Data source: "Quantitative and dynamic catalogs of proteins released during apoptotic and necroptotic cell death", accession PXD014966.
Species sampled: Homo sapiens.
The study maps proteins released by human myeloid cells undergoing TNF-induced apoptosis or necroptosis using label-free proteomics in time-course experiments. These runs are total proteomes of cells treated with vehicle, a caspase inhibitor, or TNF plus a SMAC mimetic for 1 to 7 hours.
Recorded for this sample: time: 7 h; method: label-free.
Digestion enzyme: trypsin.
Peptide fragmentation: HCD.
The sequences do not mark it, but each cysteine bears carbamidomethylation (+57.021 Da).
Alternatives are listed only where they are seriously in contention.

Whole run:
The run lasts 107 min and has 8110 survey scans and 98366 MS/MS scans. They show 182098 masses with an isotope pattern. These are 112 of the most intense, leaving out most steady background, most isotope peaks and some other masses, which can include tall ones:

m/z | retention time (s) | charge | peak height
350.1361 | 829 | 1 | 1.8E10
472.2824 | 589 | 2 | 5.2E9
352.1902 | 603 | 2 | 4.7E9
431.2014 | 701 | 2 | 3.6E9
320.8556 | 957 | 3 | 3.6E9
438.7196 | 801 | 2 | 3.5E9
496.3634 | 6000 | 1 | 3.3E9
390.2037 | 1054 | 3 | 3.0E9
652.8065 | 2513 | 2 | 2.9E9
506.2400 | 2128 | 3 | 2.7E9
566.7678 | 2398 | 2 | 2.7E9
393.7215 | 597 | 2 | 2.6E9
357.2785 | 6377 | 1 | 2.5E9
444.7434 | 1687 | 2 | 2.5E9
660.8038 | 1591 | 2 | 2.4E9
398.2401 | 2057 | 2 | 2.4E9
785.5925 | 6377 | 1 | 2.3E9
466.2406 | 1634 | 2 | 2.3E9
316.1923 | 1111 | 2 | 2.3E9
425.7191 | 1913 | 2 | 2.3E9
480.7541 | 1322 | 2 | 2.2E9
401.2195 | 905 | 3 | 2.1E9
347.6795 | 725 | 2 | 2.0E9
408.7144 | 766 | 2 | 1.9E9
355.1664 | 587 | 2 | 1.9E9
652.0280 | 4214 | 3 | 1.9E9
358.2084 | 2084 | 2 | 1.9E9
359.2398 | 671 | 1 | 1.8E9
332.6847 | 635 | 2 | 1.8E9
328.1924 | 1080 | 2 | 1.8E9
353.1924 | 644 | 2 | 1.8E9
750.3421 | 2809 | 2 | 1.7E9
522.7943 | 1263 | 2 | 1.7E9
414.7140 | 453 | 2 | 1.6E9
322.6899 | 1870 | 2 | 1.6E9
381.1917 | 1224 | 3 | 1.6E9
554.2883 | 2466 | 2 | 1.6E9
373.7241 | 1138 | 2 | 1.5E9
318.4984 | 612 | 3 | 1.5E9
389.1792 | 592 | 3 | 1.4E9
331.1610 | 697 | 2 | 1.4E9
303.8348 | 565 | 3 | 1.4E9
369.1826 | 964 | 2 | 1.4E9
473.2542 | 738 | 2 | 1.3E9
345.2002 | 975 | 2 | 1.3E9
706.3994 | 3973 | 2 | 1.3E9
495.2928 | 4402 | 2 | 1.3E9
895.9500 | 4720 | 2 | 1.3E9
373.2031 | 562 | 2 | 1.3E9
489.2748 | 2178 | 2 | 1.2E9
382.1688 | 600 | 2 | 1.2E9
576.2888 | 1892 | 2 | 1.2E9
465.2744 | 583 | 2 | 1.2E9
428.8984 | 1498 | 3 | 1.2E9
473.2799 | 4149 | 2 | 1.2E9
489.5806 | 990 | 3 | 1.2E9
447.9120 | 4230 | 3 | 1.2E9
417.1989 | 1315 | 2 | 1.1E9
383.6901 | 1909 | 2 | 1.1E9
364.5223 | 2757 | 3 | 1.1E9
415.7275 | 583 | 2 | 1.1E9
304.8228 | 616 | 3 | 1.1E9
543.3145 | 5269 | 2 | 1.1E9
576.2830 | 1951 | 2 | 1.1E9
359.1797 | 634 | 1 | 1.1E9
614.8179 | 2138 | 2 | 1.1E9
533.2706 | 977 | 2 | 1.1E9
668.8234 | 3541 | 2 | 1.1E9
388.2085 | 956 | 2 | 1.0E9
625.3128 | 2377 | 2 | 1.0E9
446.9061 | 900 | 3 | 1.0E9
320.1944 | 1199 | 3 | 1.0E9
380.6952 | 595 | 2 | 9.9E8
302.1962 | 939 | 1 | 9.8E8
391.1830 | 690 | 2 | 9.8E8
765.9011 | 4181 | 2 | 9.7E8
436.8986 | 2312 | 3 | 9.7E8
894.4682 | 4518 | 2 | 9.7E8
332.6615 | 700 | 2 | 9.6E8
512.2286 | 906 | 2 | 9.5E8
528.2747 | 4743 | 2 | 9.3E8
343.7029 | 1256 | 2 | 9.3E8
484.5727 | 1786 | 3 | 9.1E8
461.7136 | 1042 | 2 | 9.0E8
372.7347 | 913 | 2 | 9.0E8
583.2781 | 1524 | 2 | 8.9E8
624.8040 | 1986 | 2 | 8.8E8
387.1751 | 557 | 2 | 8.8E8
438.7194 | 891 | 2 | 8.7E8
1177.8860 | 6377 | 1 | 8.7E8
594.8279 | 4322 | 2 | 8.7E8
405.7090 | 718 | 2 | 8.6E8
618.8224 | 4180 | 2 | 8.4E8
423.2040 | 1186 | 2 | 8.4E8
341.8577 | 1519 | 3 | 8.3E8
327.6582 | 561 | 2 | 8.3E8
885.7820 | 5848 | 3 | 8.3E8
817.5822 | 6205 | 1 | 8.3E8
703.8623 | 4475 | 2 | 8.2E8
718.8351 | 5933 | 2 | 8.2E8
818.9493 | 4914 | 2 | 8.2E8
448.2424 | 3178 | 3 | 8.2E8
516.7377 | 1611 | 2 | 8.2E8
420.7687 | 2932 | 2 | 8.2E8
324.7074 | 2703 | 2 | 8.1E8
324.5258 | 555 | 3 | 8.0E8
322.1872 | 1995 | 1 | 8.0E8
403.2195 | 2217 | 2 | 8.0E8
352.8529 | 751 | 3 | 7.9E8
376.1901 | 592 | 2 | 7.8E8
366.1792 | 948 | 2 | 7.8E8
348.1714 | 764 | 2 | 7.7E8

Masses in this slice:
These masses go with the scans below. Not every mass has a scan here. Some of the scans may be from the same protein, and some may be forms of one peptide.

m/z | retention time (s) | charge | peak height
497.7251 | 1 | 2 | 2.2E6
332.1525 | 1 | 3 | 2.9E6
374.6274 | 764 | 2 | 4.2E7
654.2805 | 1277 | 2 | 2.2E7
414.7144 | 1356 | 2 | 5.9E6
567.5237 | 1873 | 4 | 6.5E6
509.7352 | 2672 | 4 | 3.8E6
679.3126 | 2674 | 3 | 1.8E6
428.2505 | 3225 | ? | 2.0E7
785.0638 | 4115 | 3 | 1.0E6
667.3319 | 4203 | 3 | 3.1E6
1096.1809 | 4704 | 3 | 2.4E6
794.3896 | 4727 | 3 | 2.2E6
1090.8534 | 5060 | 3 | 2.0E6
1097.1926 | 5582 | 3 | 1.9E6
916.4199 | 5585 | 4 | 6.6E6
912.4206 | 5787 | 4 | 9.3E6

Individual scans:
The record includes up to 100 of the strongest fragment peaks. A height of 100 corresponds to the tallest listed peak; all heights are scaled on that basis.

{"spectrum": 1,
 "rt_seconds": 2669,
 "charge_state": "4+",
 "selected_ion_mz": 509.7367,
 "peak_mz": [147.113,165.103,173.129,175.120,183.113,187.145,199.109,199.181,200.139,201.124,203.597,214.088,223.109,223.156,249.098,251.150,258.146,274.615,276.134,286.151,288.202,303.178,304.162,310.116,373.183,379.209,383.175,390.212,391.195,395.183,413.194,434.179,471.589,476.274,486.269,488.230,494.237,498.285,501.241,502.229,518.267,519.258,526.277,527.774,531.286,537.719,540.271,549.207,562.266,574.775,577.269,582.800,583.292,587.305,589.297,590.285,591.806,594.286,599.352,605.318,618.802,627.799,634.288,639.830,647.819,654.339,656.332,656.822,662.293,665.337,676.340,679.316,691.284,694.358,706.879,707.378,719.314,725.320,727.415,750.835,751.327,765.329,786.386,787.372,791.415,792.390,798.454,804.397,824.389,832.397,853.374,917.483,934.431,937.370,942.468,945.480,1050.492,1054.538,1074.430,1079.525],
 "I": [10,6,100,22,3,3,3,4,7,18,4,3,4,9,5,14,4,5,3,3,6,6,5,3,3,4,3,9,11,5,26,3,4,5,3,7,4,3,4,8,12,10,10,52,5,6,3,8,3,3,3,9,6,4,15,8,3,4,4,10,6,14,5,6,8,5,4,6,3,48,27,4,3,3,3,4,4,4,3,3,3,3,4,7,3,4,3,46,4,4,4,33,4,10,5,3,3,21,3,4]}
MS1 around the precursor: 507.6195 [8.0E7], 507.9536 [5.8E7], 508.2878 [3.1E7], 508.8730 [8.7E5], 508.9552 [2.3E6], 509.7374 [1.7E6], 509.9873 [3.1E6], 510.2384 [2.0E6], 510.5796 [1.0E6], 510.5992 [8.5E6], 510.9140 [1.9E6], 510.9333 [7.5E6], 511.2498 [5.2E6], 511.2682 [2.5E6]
First choice: QEGHNLGLLHGDMDQSER
Confidence: confident
Protein: ATP-dependent RNA helicase DDX42 (DDX42, Q86XP3)
Fragment annotation: 175.120 is y1 | 304.162 is y2 | 391.195 is y3 | 519.258 is y4 | 634.288 is y5 | 765.329 is y6 | 937.370 is y8 | 1074.430 is y9 | 537.719 is y9^2 | 679.316 is b6 | 286.151 is y2-H2O | 373.183 is y3-H2O | 501.241 is y4-H2O | 502.229 is y4-NH3 | 434.179 is b4-H2O | 549.207 is b5-NH3 | 274.615 is b5-H2O^2 | 662.293 is b6-NH3 | 719.314 is b7-NH3 | 832.397 is b8-NH3 | 945.480 is b9-NH3 | 627.799 is b12-NH3^2 | 750.835 is b14-NH3^2
Likely also present: SIFQHIQSAQSQR (3+), giving 201.124 is b2 | 303.178 is y2 | 390.212 is y3 | 518.267 is y4 | 676.340 is y6 | 804.397 is y7 | 917.483 is y8 | 1054.538 is y9

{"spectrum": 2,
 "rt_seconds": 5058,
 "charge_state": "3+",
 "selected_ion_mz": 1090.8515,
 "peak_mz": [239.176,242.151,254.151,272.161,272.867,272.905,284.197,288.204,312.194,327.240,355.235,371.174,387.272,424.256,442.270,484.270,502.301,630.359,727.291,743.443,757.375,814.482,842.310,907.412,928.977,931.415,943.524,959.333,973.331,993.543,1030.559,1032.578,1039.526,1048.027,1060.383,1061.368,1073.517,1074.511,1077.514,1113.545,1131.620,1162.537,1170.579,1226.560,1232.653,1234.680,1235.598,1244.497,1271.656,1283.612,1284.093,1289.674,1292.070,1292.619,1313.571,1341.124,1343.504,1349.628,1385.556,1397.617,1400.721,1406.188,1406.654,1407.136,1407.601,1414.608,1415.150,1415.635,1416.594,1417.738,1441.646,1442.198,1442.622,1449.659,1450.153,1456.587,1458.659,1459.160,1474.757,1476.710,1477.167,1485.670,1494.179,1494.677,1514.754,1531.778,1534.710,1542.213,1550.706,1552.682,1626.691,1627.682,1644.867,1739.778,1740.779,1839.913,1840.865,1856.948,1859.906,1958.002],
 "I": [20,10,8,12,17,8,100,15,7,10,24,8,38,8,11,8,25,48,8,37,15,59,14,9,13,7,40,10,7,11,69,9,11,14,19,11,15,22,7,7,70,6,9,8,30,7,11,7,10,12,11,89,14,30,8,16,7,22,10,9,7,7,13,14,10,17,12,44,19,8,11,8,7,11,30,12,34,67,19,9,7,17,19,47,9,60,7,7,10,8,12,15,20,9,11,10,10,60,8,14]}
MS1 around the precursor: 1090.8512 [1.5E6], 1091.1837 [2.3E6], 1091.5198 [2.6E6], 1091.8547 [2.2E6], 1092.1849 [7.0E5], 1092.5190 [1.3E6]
First choice: AVLASMDNENMHTPDIGGQGTTSEAIQDVIR
Confidence: confident
Protein: Isocitrate dehydrogenase [NAD] subunit gamma, mitochondrial (IDH3G, P51553)
Fragment annotation: 288.204 is y2 | 387.272 is y3 | 502.301 is y4 | 630.359 is y5 | 743.443 is y6 | 814.482 is y7 | 943.524 is y8 | 1030.559 is y9 | 1131.620 is y10 | 1232.653 is y11 | 1289.674 is y12 | 1417.738 is y13 | 1474.757 is y14 | 1531.778 is y15 | 1644.867 is y16 | 1856.948 is y18 | 928.977 is y18^2 | 1958.002 is y19 | 1048.027 is y20^2 | 1113.545 is y21^2 | 1170.579 is y22^2 | 1349.628 is y25^2 | 1415.150 is y26^2 | 1458.659 is y27^2 | 1494.179 is y28^2 | 1550.706 is y29^2 | 284.197 is b3 | 355.235 is b4 | 442.270 is b5 | 931.415 is b9 | 1313.571 is b12 | 1414.608 is b13 | 1626.691 is b15 | 1739.778 is b16 | 1271.656 is y12-H2O | 1400.721 is y13-NH3 | 1514.754 is y15-NH3 | 1839.913 is y18-NH3 | 1039.526 is y20-NH3^2 | 1283.612 is y24-NH3^2 | 1341.124 is y25-NH3^2 | 1449.659 is y27-H2O^2 | 1450.153 is y27-NH3^2 | 1485.670 is y28-NH3^2 | 1542.213 is y29-NH3^2 | 424.256 is b5-H2O | 327.240 is a4 | 242.151 is int IQ | 254.151 is int LAS-H2O | 272.161 is int LAS | 1459.160 is y27^2+i | 1494.677 is y28^2+i | 1627.682 is b15+i | 1740.779 is b16+i

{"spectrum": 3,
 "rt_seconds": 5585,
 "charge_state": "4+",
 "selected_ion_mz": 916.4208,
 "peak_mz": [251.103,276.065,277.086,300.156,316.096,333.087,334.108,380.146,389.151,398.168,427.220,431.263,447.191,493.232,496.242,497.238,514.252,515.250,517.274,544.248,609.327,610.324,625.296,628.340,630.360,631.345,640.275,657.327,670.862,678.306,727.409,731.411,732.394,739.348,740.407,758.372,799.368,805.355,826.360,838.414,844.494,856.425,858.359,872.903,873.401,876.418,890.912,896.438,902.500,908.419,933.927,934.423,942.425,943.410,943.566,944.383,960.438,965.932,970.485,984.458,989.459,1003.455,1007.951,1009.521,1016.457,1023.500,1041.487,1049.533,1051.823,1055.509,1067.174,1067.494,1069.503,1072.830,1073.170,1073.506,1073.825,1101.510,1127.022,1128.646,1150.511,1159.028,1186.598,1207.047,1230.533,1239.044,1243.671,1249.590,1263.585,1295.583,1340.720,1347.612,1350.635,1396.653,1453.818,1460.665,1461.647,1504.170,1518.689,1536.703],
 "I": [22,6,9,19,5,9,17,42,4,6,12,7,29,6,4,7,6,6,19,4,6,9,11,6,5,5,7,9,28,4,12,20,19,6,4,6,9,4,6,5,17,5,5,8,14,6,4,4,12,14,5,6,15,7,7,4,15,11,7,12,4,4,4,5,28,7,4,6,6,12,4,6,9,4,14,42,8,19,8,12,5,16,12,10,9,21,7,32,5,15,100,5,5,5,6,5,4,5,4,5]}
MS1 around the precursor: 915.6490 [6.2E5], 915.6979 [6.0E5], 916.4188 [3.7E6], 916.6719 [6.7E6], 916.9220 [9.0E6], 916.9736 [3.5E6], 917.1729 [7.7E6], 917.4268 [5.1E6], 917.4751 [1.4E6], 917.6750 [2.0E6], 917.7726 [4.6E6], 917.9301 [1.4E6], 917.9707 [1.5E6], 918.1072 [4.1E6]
First choice: IGEM[+15.9949]PLTDSILCDGLTDAFHNCHM[+15.9949]GITAENVAK
Confidence: confident
Protein: Acetyl-CoA acetyltransferase, cytosolic (ACAT2, Q9BWD1)
Fragment annotation: 431.263 is y4 | 631.345 is y6 | 732.394 is y7 | 902.500 is y9 | 1049.533 is y10 | 1460.665 is y13 | 799.368 is y14^2 | 872.903 is y15^2 | 908.419 is y16^2 | 965.932 is y17^2 | 1016.457 is y18^2 | 1101.510 is y20^2 | 826.360 is y22^3 | 1295.583 is y23^2 | 1072.830 is y29^3 | 300.156 is b3 | 447.191 is b4 | 544.248 is b5 | 657.327 is b6 | 758.372 is b7 | 873.401 is b8 | 960.438 is b9 | 1073.506 is b10 | 1186.598 is b11 | 1461.647 is b13 | 1518.689 is b14 | 1159.028 is b21^2 | 1239.044 is b22^2 | 876.418 is y16-CH4SO^2 | 933.927 is y17-CH4SO^2 | 984.458 is y18-CH4SO^2 | 1007.951 is y18-NH3^2 | 1069.503 is y20-CH4SO^2 | 1263.585 is y23-CH4SO^2 | 896.438 is b9-CH4SO | 942.425 is b9-H2O | 1009.521 is b10-CH4SO | 1055.509 is b10-H2O | 1150.511 is b21-NH3^2 | 1230.533 is b22-NH3^2 | 316.096 is int GEM[+15.9949]-H2O | 333.087 is int CDG | 334.108 is int GEM[+15.9949] | 389.151 is int LCD | 427.220 is int PLTD | 514.252 is int PLTDS | 934.423 is y17-CH4SO^2+i | 1073.170 is y29^3+i

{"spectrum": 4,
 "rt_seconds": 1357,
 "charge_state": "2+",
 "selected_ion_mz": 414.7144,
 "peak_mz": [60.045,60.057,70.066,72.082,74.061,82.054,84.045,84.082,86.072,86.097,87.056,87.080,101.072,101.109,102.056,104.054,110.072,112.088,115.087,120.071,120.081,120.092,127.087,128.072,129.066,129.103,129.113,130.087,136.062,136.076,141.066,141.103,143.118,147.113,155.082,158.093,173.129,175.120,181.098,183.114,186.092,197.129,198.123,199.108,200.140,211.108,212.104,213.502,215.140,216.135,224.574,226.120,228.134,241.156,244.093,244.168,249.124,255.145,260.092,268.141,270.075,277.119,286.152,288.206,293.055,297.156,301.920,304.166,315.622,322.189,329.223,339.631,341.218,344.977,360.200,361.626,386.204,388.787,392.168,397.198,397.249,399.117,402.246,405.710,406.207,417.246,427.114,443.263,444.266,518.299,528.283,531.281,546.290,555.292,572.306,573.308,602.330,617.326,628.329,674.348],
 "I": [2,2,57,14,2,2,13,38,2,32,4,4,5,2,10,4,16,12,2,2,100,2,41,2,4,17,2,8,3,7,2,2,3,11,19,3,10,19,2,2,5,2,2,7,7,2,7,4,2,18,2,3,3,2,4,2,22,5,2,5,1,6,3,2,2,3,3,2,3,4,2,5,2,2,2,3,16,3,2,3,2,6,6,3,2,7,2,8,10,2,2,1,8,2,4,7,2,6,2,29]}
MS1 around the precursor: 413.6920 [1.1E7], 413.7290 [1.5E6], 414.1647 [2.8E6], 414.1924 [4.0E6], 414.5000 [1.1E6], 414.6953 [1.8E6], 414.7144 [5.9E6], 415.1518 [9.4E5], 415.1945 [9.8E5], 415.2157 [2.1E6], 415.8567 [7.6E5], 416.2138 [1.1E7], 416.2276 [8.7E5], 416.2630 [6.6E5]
First choice: GPGAELER
Confidence: confident
Protein: BLOC-2 complex member HPS6 (HPS6, Q86YV9)
Fragment annotation: 175.120 is y1 | 304.166 is y2 | 417.246 is y3 | 546.290 is y4 | 617.326 is y5 | 674.348 is y6 | 386.204 is y7^2 | 155.082 is b2 | 212.104 is b3 | 158.093 is y1-NH3 | 286.152 is y2-H2O | 528.283 is y4-H2O | 127.087 is a2 | 405.710 is precursor-H2O^2 | 406.207 is precursor-NH3^2 | 226.120 is int PGA | 70.066 is P immonium | 84.045 is E-H2O immonium | 86.097 is L/I immonium | 102.056 is E immonium | 112.088 is R-NH3 immonium | 129.113 is R immonium

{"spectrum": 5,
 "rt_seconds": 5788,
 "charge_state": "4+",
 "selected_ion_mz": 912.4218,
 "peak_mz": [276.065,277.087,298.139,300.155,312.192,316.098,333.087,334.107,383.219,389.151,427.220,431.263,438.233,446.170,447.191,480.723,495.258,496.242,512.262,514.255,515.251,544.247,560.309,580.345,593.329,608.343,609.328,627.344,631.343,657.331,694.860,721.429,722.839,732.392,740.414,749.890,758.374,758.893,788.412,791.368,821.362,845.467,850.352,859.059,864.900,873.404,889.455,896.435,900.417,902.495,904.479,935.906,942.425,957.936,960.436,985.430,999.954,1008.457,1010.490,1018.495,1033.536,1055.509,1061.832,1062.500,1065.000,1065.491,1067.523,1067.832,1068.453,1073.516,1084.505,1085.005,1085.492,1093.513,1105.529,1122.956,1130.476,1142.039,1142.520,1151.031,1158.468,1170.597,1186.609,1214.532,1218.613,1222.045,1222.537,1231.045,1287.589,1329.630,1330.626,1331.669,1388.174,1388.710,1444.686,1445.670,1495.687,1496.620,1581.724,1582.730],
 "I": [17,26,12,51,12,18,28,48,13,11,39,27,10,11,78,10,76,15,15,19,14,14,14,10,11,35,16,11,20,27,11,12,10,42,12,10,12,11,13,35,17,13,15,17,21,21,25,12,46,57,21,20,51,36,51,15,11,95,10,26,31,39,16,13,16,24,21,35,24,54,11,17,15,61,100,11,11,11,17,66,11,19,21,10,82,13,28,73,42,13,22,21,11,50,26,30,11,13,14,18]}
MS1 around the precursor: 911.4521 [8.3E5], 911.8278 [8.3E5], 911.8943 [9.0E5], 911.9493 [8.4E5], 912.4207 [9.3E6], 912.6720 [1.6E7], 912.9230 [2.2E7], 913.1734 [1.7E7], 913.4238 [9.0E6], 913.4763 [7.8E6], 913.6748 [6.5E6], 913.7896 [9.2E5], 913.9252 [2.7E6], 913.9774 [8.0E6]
Against scan 3, the neutral mass is about 16.00 Da lighter. Recurring here: scan 3's b8, b9, b10, b11, y4, y6, y7 and y9. Moved by the same mass, divided by the ion's charge: that scan's y10 to 1033.536, y13 to 1444.686, y14^2 to 791.368, y15^2 to 864.900, y16^2 to 900.417.
First choice: IGEM[+15.9949]PLTDSILCDGLTDAFHNCHMGITAENVAK
Confidence: confident
Protein: Acetyl-CoA acetyltransferase, cytosolic (ACAT2, Q9BWD1)
Fragment annotation: 431.263 is y4 | 560.309 is y5 | 631.343 is y6 | 732.392 is y7 | 845.467 is y8 | 902.495 is y9 | 1033.536 is y10 | 1170.597 is y11 | 1330.626 is y12 | 1444.686 is y13 | 722.839 is y13^2 | 1581.724 is y14 | 791.368 is y14^2 | 864.900 is y15^2 | 900.417 is y16^2 | 957.936 is y17^2 | 1008.457 is y18^2 | 1065.000 is y19^2 | 1093.513 is y20^2 | 1151.031 is y21^2 | 1231.045 is y22^2 | 1287.589 is y23^2 | 1495.687 is y27^2 | 300.155 is b3 | 447.191 is b4 | 544.247 is b5 | 657.331 is b6 | 758.374 is b7 | 873.404 is b8 | 960.436 is b9 | 1073.516 is b10 | 1186.609 is b11 | 999.954 is y18-NH3^2 | 1084.505 is y20-H2O^2 | 1085.005 is y20-NH3^2 | 1142.520 is y21-NH3^2 | 1222.045 is y22-H2O^2 | 1222.537 is y22-NH3^2 | 593.329 is b6-CH4SO | 896.435 is b9-CH4SO | 942.425 is b9-H2O | 1055.509 is b10-H2O | 276.065 is int CD | 277.087 is int EM[+15.9949] | 312.192 is int PLT | 316.098 is int GEM[+15.9949]-H2O | 333.087 is int CDG | 334.107 is int GEM[+15.9949] | 389.151 is int LCD | 427.220 is int PLTD | 446.170 is int LCDG | 514.255 is int PLTDS | 1582.730 is y14+i

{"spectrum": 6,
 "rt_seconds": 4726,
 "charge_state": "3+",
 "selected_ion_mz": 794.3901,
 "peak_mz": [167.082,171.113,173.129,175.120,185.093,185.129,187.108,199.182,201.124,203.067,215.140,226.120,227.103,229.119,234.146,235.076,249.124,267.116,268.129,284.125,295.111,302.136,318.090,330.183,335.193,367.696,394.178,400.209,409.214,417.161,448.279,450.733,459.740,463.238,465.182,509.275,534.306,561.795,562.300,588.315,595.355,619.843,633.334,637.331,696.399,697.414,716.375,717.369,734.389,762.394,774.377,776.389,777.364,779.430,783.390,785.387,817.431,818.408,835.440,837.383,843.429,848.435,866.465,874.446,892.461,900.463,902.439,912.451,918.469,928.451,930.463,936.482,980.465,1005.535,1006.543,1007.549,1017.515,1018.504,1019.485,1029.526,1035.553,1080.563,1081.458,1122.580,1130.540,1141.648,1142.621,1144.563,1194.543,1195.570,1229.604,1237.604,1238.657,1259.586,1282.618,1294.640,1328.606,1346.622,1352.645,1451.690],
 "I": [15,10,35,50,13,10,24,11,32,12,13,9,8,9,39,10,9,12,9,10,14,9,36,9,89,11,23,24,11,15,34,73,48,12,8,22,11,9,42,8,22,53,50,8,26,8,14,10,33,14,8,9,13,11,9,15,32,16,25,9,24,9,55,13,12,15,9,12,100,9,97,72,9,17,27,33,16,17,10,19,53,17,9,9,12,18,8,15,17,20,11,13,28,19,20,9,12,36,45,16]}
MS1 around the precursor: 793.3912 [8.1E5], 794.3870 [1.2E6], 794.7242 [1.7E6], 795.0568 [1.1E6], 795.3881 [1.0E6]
First choice: PPGPNVATTTVSDDVSM[+15.9949]TFITSK
Confidence: confident
Protein: Eukaryotic translation initiation factor 3 subunit G (EIF3G, O75821)
Fragment annotation: 234.146 is y2 | 335.193 is y3 | 448.279 is y4 | 595.355 is y5 | 696.399 is y6 | 843.429 is y7 | 930.463 is y8 | 1029.526 is y9 | 1144.563 is y10 | 1259.586 is y11 | 1346.622 is y12 | 463.238 is b5 | 562.300 is b6 | 633.334 is b7 | 734.389 is b8 | 835.440 is b9 | 936.482 is b10 | 1035.553 is b11 | 1122.580 is b12 | 1237.604 is b13 | 1352.645 is b14 | 1451.690 is b15 | 779.430 is y7-CH4SO | 866.465 is y8-CH4SO | 912.451 is y8-H2O | 1080.563 is y10-CH4SO | 1282.618 is y12-CH4SO | 1328.606 is y12-H2O | 716.375 is b8-H2O | 717.369 is b8-NH3 | 817.431 is b9-H2O | 818.408 is b9-NH3 | 918.469 is b10-H2O | 534.306 is a6 | 171.113 is int VA | 173.129 is int TV-CO | 187.108 is int VS | 201.124 is int TV | 203.067 is int SD | 215.140 is int IT | 235.076 is int SM[+15.9949] | 249.124 is int TF | 284.125 is int VSD-H2O | 302.136 is int VSD | 417.161 is int VSDD

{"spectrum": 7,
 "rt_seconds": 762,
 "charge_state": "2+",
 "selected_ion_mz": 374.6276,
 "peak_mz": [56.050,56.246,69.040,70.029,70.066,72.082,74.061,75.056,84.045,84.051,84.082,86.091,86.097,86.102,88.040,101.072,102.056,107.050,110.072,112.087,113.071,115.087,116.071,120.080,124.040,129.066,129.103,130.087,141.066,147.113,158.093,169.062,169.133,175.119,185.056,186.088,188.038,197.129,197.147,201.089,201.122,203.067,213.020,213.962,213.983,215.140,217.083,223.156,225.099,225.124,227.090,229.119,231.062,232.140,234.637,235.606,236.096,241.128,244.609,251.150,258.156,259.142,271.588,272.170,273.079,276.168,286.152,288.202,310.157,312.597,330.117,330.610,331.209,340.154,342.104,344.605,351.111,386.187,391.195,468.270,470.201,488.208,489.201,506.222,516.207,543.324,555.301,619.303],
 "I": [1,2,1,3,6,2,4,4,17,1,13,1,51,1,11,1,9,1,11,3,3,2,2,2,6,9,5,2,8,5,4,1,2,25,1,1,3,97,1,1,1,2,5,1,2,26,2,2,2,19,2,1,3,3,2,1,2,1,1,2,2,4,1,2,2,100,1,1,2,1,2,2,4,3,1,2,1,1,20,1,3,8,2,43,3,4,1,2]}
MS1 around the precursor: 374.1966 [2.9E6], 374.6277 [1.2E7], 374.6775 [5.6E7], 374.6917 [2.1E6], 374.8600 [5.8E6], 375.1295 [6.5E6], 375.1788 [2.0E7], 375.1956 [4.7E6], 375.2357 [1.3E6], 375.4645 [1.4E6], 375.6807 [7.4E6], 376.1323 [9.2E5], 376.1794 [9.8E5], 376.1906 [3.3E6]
First choice: unknown

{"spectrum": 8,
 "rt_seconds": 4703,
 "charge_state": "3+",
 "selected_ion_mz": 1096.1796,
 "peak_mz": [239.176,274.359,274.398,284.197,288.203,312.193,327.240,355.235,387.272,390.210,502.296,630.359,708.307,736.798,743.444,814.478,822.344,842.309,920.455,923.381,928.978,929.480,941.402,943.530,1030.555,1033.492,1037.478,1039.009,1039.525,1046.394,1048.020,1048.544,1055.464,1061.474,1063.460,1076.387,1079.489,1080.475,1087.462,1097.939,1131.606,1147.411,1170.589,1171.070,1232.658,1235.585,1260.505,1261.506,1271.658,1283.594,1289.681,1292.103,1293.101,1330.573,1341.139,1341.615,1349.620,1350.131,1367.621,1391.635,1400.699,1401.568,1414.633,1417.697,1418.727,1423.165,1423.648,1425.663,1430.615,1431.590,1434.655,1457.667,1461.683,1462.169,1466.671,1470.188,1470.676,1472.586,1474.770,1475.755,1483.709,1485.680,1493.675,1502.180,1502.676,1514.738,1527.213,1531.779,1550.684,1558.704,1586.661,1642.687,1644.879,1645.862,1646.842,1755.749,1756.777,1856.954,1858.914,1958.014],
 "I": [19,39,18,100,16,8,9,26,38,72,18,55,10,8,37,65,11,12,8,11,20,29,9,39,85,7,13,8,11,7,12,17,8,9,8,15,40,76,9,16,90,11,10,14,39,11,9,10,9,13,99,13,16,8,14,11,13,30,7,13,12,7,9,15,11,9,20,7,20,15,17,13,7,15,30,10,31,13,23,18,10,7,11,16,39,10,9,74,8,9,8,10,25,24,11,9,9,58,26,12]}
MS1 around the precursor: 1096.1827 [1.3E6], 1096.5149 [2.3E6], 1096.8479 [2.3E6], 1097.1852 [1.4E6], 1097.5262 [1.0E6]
Against scan 2, this peptide measures about 15.98 Da heavier. Recurring here: scan 2's y15, y16, y18, y18^2, y19, y20^2, y22^2 and y25^2. Shifted by that mass, divided by the ion's charge: scan 2's b13 to 1430.615, b15 to 1642.687, b16 to 1755.749, y26^2 to 1423.165, y27^2 to 1466.671.
First choice: AVLASM[+15.9949]DNENMHTPDIGGQGTTSEAIQDVIR
Confidence: confident
Protein: Isocitrate dehydrogenase [NAD] subunit gamma, mitochondrial (IDH3G, P51553)
Fragment annotation: 288.203 is y2 | 387.272 is y3 | 502.296 is y4 | 630.359 is y5 | 743.444 is y6 | 814.478 is y7 | 943.530 is y8 | 1030.555 is y9 | 1131.606 is y10 | 1232.658 is y11 | 1289.681 is y12 | 1474.770 is y14 | 1531.779 is y15 | 1644.879 is y16 | 1856.954 is y18 | 928.978 is y18^2 | 1958.014 is y19 | 1048.020 is y20^2 | 1170.589 is y22^2 | 1292.103 is y24^2 | 1349.620 is y25^2 | 1423.165 is y26^2 | 1466.671 is y27^2 | 1502.180 is y28^2 | 1558.704 is y29^2 | 284.197 is b3 | 355.235 is b4 | 1061.474 is b10 | 1430.615 is b13 | 1642.687 is b15 | 1755.749 is b16 | 1271.658 is y12-H2O | 1400.699 is y13-NH3 | 1514.738 is y15-NH3 | 920.455 is y18-NH3^2 | 1039.009 is y20-H2O^2 | 1039.525 is y20-NH3^2 | 1283.594 is y24-NH3^2 | 1414.633 is y26-NH3^2 | 1434.655 is y27-CH4SO^2 | 1457.667 is y27-H2O^2 | 1470.188 is y28-CH4SO^2 | 1493.675 is y28-NH3^2 | 327.240 is a4 | 929.480 is y18^2+i | 1350.131 is y25^2+i | 1502.676 is y28^2+i

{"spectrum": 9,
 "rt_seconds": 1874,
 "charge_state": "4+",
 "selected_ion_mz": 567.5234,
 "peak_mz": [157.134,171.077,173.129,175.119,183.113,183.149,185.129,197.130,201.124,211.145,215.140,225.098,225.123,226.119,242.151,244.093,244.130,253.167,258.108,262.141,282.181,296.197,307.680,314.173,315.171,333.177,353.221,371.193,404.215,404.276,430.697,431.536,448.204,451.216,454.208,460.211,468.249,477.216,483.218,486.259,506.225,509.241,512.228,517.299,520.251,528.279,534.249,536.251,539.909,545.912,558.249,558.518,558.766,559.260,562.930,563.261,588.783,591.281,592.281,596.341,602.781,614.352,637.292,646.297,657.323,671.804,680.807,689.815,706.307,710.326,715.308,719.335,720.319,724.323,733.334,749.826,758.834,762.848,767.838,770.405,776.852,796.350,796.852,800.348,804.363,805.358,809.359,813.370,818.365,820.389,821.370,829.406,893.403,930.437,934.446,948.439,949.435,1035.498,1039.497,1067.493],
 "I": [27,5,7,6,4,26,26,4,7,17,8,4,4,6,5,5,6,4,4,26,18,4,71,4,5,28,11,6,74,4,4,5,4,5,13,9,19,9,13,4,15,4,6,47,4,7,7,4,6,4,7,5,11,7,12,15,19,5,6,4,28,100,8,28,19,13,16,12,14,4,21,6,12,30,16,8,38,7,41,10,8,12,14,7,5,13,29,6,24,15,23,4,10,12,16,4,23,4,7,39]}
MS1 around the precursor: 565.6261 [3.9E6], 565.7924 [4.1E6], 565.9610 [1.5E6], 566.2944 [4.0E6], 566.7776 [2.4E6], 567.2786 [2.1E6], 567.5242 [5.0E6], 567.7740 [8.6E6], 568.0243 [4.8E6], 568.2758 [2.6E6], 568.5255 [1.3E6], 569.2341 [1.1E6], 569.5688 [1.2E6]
First choice: IREEELCHHSSSSTPLAADK
Confidence: confident
Protein: Nuclear envelope pore membrane protein POM 121C (POM121C, A8CG34)
Fragment annotation: 262.141 is y2 | 333.177 is y3 | 404.215 is y4 | 517.299 is y5 | 614.352 is y6 | 307.680 is y6^2 | 528.279 is b4 | 657.323 is b5 | 770.405 is b6 | 930.437 is b7 | 1067.493 is b8 | 534.249 is b8^2 | 602.781 is b9^2 | 646.297 is b10^2 | 689.815 is b11^2 | 460.211 is b11^3 | 733.334 is b12^2 | 776.852 is b13^2 | 244.130 is y2-H2O | 596.341 is y6-H2O | 592.281 is y12-NH3^2 | 253.167 is b2-NH3 | 637.292 is b10-H2O^2 | 680.807 is b11-H2O^2 | 724.323 is b12-H2O^2 | 767.838 is b13-H2O^2 | 818.365 is b14-H2O^2 | 1039.497 is a8 | 157.134 is int LA-CO | 183.149 is int PL-CO | 185.129 is int LA | 211.145 is int PL | 225.098 is int HS | 258.108 is int AAD | 282.181 is int PLA | 353.221 is int PLAA | 371.193 is int LAAD | 468.249 is int PLAAD

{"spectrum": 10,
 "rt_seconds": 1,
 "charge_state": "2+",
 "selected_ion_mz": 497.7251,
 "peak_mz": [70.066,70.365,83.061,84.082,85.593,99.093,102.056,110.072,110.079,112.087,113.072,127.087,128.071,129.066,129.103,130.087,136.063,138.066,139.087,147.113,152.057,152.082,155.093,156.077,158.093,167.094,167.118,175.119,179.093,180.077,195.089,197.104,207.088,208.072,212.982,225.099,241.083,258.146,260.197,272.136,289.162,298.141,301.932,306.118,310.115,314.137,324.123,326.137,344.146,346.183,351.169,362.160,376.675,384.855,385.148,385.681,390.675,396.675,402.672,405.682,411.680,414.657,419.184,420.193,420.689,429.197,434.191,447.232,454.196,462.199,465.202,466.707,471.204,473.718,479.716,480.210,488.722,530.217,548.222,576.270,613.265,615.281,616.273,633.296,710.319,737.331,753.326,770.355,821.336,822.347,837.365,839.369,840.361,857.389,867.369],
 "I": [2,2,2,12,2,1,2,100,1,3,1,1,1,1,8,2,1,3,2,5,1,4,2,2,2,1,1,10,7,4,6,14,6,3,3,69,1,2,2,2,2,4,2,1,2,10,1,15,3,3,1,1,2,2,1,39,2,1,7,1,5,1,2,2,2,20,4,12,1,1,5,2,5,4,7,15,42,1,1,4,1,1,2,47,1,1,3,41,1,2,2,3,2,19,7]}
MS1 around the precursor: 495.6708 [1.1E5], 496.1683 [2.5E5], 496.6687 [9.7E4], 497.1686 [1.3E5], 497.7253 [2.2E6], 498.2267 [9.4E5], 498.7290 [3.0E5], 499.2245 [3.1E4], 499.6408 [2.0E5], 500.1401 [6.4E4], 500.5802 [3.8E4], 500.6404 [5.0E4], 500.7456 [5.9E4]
First choice: HSHGETGNR
Confidence: confident
Protein: ATP-dependent RNA helicase DDX42 (DDX42, Q86XP3)
Fragment annotation: 175.119 is y1 | 289.162 is y2 | 346.183 is y3 | 447.232 is y4 | 576.270 is y5 | 633.296 is y6 | 770.355 is y7 | 385.681 is y7^2 | 857.389 is y8 | 429.197 is y8^2 | 225.099 is b2 | 362.160 is b3 | 419.184 is b4 | 548.222 is b5 | 158.093 is y1-NH3 | 272.136 is y2-NH3 | 615.281 is y6-H2O | 616.273 is y6-NH3 | 753.326 is y7-NH3 | 376.675 is y7-H2O^2 | 839.369 is y8-H2O | 840.361 is y8-NH3 | 420.193 is y8-H2O^2 | 207.088 is b2-H2O | 344.146 is b3-H2O | 197.104 is a2 | 488.722 is precursor-H2O^2 | 167.094 is int HG-CO | 195.089 is int HG | 102.056 is E immonium | 110.072 is H immonium | 112.087 is R-NH3 immonium

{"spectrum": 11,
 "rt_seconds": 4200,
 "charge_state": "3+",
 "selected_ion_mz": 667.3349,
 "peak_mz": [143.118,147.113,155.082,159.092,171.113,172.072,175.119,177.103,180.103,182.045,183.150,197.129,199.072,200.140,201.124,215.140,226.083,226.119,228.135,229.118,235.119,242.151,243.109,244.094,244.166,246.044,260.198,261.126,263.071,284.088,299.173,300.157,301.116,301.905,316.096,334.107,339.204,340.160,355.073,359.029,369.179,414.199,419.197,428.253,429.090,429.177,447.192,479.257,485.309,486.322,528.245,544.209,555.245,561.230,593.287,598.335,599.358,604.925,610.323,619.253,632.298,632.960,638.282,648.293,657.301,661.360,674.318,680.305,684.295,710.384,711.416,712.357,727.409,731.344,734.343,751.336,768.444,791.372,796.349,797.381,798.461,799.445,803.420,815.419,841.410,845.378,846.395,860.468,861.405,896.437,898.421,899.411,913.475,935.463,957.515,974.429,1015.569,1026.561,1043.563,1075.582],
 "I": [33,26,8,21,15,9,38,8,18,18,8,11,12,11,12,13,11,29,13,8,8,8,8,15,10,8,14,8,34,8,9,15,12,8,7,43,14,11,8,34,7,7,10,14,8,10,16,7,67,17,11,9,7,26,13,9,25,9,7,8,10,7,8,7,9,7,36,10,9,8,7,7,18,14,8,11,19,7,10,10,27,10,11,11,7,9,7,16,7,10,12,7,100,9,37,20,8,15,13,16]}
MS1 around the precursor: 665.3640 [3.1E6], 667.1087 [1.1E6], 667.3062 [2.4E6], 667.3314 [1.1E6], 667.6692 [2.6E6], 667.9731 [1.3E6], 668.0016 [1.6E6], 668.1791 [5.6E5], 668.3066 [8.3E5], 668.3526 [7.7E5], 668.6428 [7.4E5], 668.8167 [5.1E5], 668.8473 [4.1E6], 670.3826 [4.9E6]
First choice: DM[+15.9949]ALNIGNEIDAQNPQIK
Confidence: fairly confident
Protein: Synaptosomal-associated protein 23 (SNAP23, O00161)
Fragment annotation: 147.113 is y1 | 260.198 is y2 | 485.309 is y4 | 599.358 is y5 | 727.409 is y6 | 798.461 is y7 | 913.475 is y8 | 1026.561 is y9 | 263.071 is b2 | 334.107 is b3 | 447.192 is b4 | 561.230 is b5 | 674.318 is b6 | 731.344 is b7 | 845.378 is b8 | 974.429 is b9 | 710.384 is y6-NH3 | 896.437 is y8-NH3 | 860.468 is y16-H2O^2 | 199.072 is b2-CH4SO | 316.096 is b3-H2O | 429.177 is b4-H2O | 544.209 is b5-NH3 | 610.323 is b6-CH4SO | 657.301 is b6-NH3 | 419.197 is a4 | 299.173 is int ALN | 300.157 is int IDA | 301.116 is int GNE | 339.204 is int PQI | 340.160 is int QNP | 414.199 is int IGNE

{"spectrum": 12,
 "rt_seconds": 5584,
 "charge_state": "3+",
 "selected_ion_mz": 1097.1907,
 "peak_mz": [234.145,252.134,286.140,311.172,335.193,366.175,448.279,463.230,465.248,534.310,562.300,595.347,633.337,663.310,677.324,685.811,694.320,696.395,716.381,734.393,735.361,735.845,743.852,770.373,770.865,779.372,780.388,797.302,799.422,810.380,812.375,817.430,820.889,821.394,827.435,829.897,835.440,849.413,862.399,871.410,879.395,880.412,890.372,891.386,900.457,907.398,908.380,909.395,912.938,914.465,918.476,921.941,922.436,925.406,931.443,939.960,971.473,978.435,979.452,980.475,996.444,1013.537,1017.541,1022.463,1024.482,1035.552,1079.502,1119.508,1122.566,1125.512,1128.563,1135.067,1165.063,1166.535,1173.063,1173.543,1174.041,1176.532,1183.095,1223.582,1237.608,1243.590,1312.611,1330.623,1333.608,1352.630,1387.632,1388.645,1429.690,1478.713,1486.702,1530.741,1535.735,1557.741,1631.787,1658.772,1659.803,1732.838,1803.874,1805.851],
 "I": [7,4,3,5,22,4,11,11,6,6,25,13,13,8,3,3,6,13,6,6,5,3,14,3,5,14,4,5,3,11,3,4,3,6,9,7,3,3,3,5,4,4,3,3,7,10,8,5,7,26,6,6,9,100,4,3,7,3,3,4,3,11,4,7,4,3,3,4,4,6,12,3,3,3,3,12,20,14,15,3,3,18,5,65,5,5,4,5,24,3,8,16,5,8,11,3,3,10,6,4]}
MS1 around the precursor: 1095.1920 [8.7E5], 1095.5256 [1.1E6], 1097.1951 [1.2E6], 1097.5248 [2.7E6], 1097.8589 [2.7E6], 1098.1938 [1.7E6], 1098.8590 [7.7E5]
Against scan 6, the neutral mass is about 908.40 Da heavier. Shared peaks include that scan's y2, y3, y4, y5 and y6.
First choice: KFGNSEFDPPGPNVATTTVSDDVSMTFITSK
Confidence: confident
Protein: Eukaryotic translation initiation factor 3 subunit G (EIF3G, O75821)
Fragment annotation: 234.145 is y2 | 335.193 is y3 | 448.279 is y4 | 595.347 is y5 | 696.395 is y6 | 827.435 is y7 | 914.465 is y8 | 1013.537 is y9 | 1128.563 is y10 | 1243.590 is y11 | 1330.623 is y12 | 1429.690 is y13 | 1530.741 is y14 | 1631.787 is y15 | 1732.838 is y16 | 1803.874 is y17 | 1183.095 is y23^2 | 663.310 is b6 | 810.380 is b7 | 925.406 is b8 | 1022.463 is b9 | 1119.508 is b10 | 1176.532 is b11 | 1387.632 is b13 | 694.320 is b13^2 | 1486.702 is b14 | 743.852 is b14^2 | 1557.741 is b15 | 779.372 is b15^2 | 1658.772 is b16 | 829.897 is b16^2 | 880.412 is b17^2 | 980.475 is b19^2 | 1312.611 is y12-H2O | 907.398 is b8-H2O | 908.380 is b8-NH3 | 685.811 is b13-NH3^2 | 770.373 is b15-H2O^2 | 770.865 is b15-NH3^2 | 820.889 is b16-H2O^2 | 871.410 is b17-H2O^2 | 921.941 is b18-H2O^2 | 922.436 is b18-NH3^2 | 971.473 is b19-H2O^2 | 252.134 is int PPG | 311.172 is int PNV | 463.230 is int PPGPN | 465.248 is int PGPNV | 562.300 is int PPGPNV | 821.394 is b16-H2O^2+i | 1388.645 is b13+i

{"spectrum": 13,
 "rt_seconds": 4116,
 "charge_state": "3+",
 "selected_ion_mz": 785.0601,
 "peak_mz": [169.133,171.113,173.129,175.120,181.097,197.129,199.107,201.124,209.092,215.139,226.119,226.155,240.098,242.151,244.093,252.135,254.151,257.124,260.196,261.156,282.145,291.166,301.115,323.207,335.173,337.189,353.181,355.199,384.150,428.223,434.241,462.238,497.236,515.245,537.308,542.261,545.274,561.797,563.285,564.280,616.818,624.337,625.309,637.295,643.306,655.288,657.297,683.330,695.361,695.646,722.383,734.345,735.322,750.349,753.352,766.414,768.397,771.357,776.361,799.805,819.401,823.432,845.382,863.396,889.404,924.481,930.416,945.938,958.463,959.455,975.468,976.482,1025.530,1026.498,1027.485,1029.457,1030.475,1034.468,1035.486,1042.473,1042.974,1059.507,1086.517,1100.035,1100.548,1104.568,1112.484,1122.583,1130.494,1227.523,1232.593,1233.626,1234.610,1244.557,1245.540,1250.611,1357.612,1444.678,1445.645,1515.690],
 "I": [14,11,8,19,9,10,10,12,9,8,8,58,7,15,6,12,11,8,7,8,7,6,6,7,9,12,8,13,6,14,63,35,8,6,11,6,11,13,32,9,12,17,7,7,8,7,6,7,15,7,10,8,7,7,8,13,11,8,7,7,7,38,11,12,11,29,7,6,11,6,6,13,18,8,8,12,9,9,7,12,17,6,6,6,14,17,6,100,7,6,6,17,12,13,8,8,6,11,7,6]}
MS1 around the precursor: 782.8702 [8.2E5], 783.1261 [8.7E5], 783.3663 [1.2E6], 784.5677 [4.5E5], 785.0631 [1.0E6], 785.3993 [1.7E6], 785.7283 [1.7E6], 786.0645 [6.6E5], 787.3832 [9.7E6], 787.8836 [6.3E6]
First choice: QPGPVTN[-17.0265]GQLQQPTTGAASGGYIK
Confidence: doubtful
Other possibilities: QPGPVTNGQ[-17.0265]LQQPTTGAASGGYIK (doubtful); Q[-17.0265]PGPVTNGQLQQPTTGAASGGYIK (doubtful)
Localization is not certain.
Protein: Synaptosomal-associated protein 23 (SNAP23, O00161), if the peptide is right
Fragment annotation (first sequence): 260.196 is y2 | 537.308 is y5 | 624.337 is y6 | 766.414 is y8 | 823.432 is y9 | 924.481 is y10 | 1025.530 is y11 | 1122.583 is y12 | 561.797 is y12^2 | 226.119 is b2 | 734.345 is b8 | 1104.568 is y12-H2O | 1233.626 is y13-NH3 | 616.818 is y13-H2O^2 | 209.092 is b2-NH3 | 462.238 is b5-NH3 | 563.285 is b6-NH3 | 845.382 is b9-NH3 | 958.463 is b10-NH3 | 1086.517 is b11-NH3 | 252.135 is int PGP | 254.151 is int GPV | 355.199 is int GPVT | 384.150 is int TN[-17.0265]GQ

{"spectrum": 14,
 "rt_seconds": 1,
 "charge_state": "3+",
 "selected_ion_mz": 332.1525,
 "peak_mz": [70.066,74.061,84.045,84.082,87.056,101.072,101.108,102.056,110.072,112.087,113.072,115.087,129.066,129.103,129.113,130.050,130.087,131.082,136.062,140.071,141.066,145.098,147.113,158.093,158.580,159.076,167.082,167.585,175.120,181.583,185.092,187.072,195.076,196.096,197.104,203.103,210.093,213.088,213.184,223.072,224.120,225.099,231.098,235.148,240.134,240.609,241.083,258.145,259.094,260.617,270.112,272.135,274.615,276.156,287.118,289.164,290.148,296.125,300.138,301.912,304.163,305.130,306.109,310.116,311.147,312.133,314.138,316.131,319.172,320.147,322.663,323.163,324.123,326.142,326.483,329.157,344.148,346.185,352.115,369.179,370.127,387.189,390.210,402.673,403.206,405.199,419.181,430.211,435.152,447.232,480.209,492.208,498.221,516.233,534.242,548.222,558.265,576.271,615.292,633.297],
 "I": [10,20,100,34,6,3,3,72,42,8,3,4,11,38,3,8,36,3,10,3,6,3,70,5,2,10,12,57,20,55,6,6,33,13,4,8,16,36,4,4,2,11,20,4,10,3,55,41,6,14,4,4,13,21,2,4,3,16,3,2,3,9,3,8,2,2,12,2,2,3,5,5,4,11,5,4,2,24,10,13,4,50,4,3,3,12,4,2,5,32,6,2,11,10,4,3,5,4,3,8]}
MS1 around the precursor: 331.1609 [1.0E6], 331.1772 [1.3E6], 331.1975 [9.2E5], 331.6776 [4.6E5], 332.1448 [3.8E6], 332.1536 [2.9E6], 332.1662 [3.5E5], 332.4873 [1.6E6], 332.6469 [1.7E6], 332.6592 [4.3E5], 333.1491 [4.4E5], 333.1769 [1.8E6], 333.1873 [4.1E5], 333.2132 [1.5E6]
The same neutral mass as scan 10, at another charge and at about the same time. The peaks in common include scan 10's b4, b5, y1, y2, y3, y4, y5 and y6.
First choice: HSHGETGNR
Confidence: confident
Protein: ATP-dependent RNA helicase DDX42 (DDX42, Q86XP3)
Fragment annotation: 175.120 is y1 | 289.164 is y2 | 346.185 is y3 | 447.232 is y4 | 224.120 is y4^2 | 576.271 is y5 | 633.297 is y6 | 225.099 is b2 | 181.583 is b3^2 | 419.181 is b4 | 210.093 is b4^2 | 548.222 is b5 | 274.615 is b5^2 | 158.093 is y1-NH3 | 272.135 is y2-NH3 | 329.157 is y3-NH3 | 430.211 is y4-NH3 | 558.265 is y5-H2O | 615.292 is y6-H2O | 344.148 is b3-H2O | 316.131 is b6-H2O^2 | 197.104 is a2 | 326.483 is precursor-NH3^3 | 74.061 is T immonium | 84.045 is E-H2O immonium | 87.056 is N immonium | 102.056 is E immonium | 110.072 is H immonium | 112.087 is R-NH3 immonium | 129.113 is R immonium

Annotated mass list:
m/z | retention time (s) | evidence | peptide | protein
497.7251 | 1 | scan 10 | HSHGETGNR | DDX42
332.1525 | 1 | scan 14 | HSHGETGNR | DDX42
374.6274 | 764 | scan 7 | unknown | -
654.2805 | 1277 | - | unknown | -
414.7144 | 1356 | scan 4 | GPGAELER | HPS6
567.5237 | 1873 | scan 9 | IREEELCHHSSSSTPLAADK | POM121C
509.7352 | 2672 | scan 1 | QEGHNLGLLHGDMDQSER | DDX42
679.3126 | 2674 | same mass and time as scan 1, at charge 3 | QEGHNLGLLHGDMDQSER | DDX42
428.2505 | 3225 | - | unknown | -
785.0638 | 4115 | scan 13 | QPGPVTN[-17.0265]GQLQQPTTGAASGGYIK (only a guess) | SNAP23, if the peptide is right
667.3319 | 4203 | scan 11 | DM[+15.9949]ALNIGNEIDAQNPQIK | SNAP23
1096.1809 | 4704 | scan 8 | AVLASM[+15.9949]DNENMHTPDIGGQGTTSEAIQDVIR | IDH3G
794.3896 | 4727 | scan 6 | PPGPNVATTTVSDDVSM[+15.9949]TFITSK | EIF3G
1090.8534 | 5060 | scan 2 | AVLASMDNENMHTPDIGGQGTTSEAIQDVIR | IDH3G
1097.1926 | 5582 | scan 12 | KFGNSEFDPPGPNVATTTVSDDVSMTFITSK | EIF3G
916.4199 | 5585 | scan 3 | IGEM[+15.9949]PLTDSILCDGLTDAFHNCHM[+15.9949]GITAENVAK | ACAT2
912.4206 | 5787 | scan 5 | IGEM[+15.9949]PLTDSILCDGLTDAFHNCHMGITAENVAK | ACAT2

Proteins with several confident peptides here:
- Scans 1, 10 and 14: 2 peptides of ATP-dependent RNA helicase DDX42 (DDX42, Q86XP3). These scans cover residues 520-537 and 819-827 of its 938 residues.
- Scans 6 and 12: 2 peptides of Eukaryotic translation initiation factor 3 subunit G (EIF3G, O75821). These scans cover residues 104-134 of its 320 residues.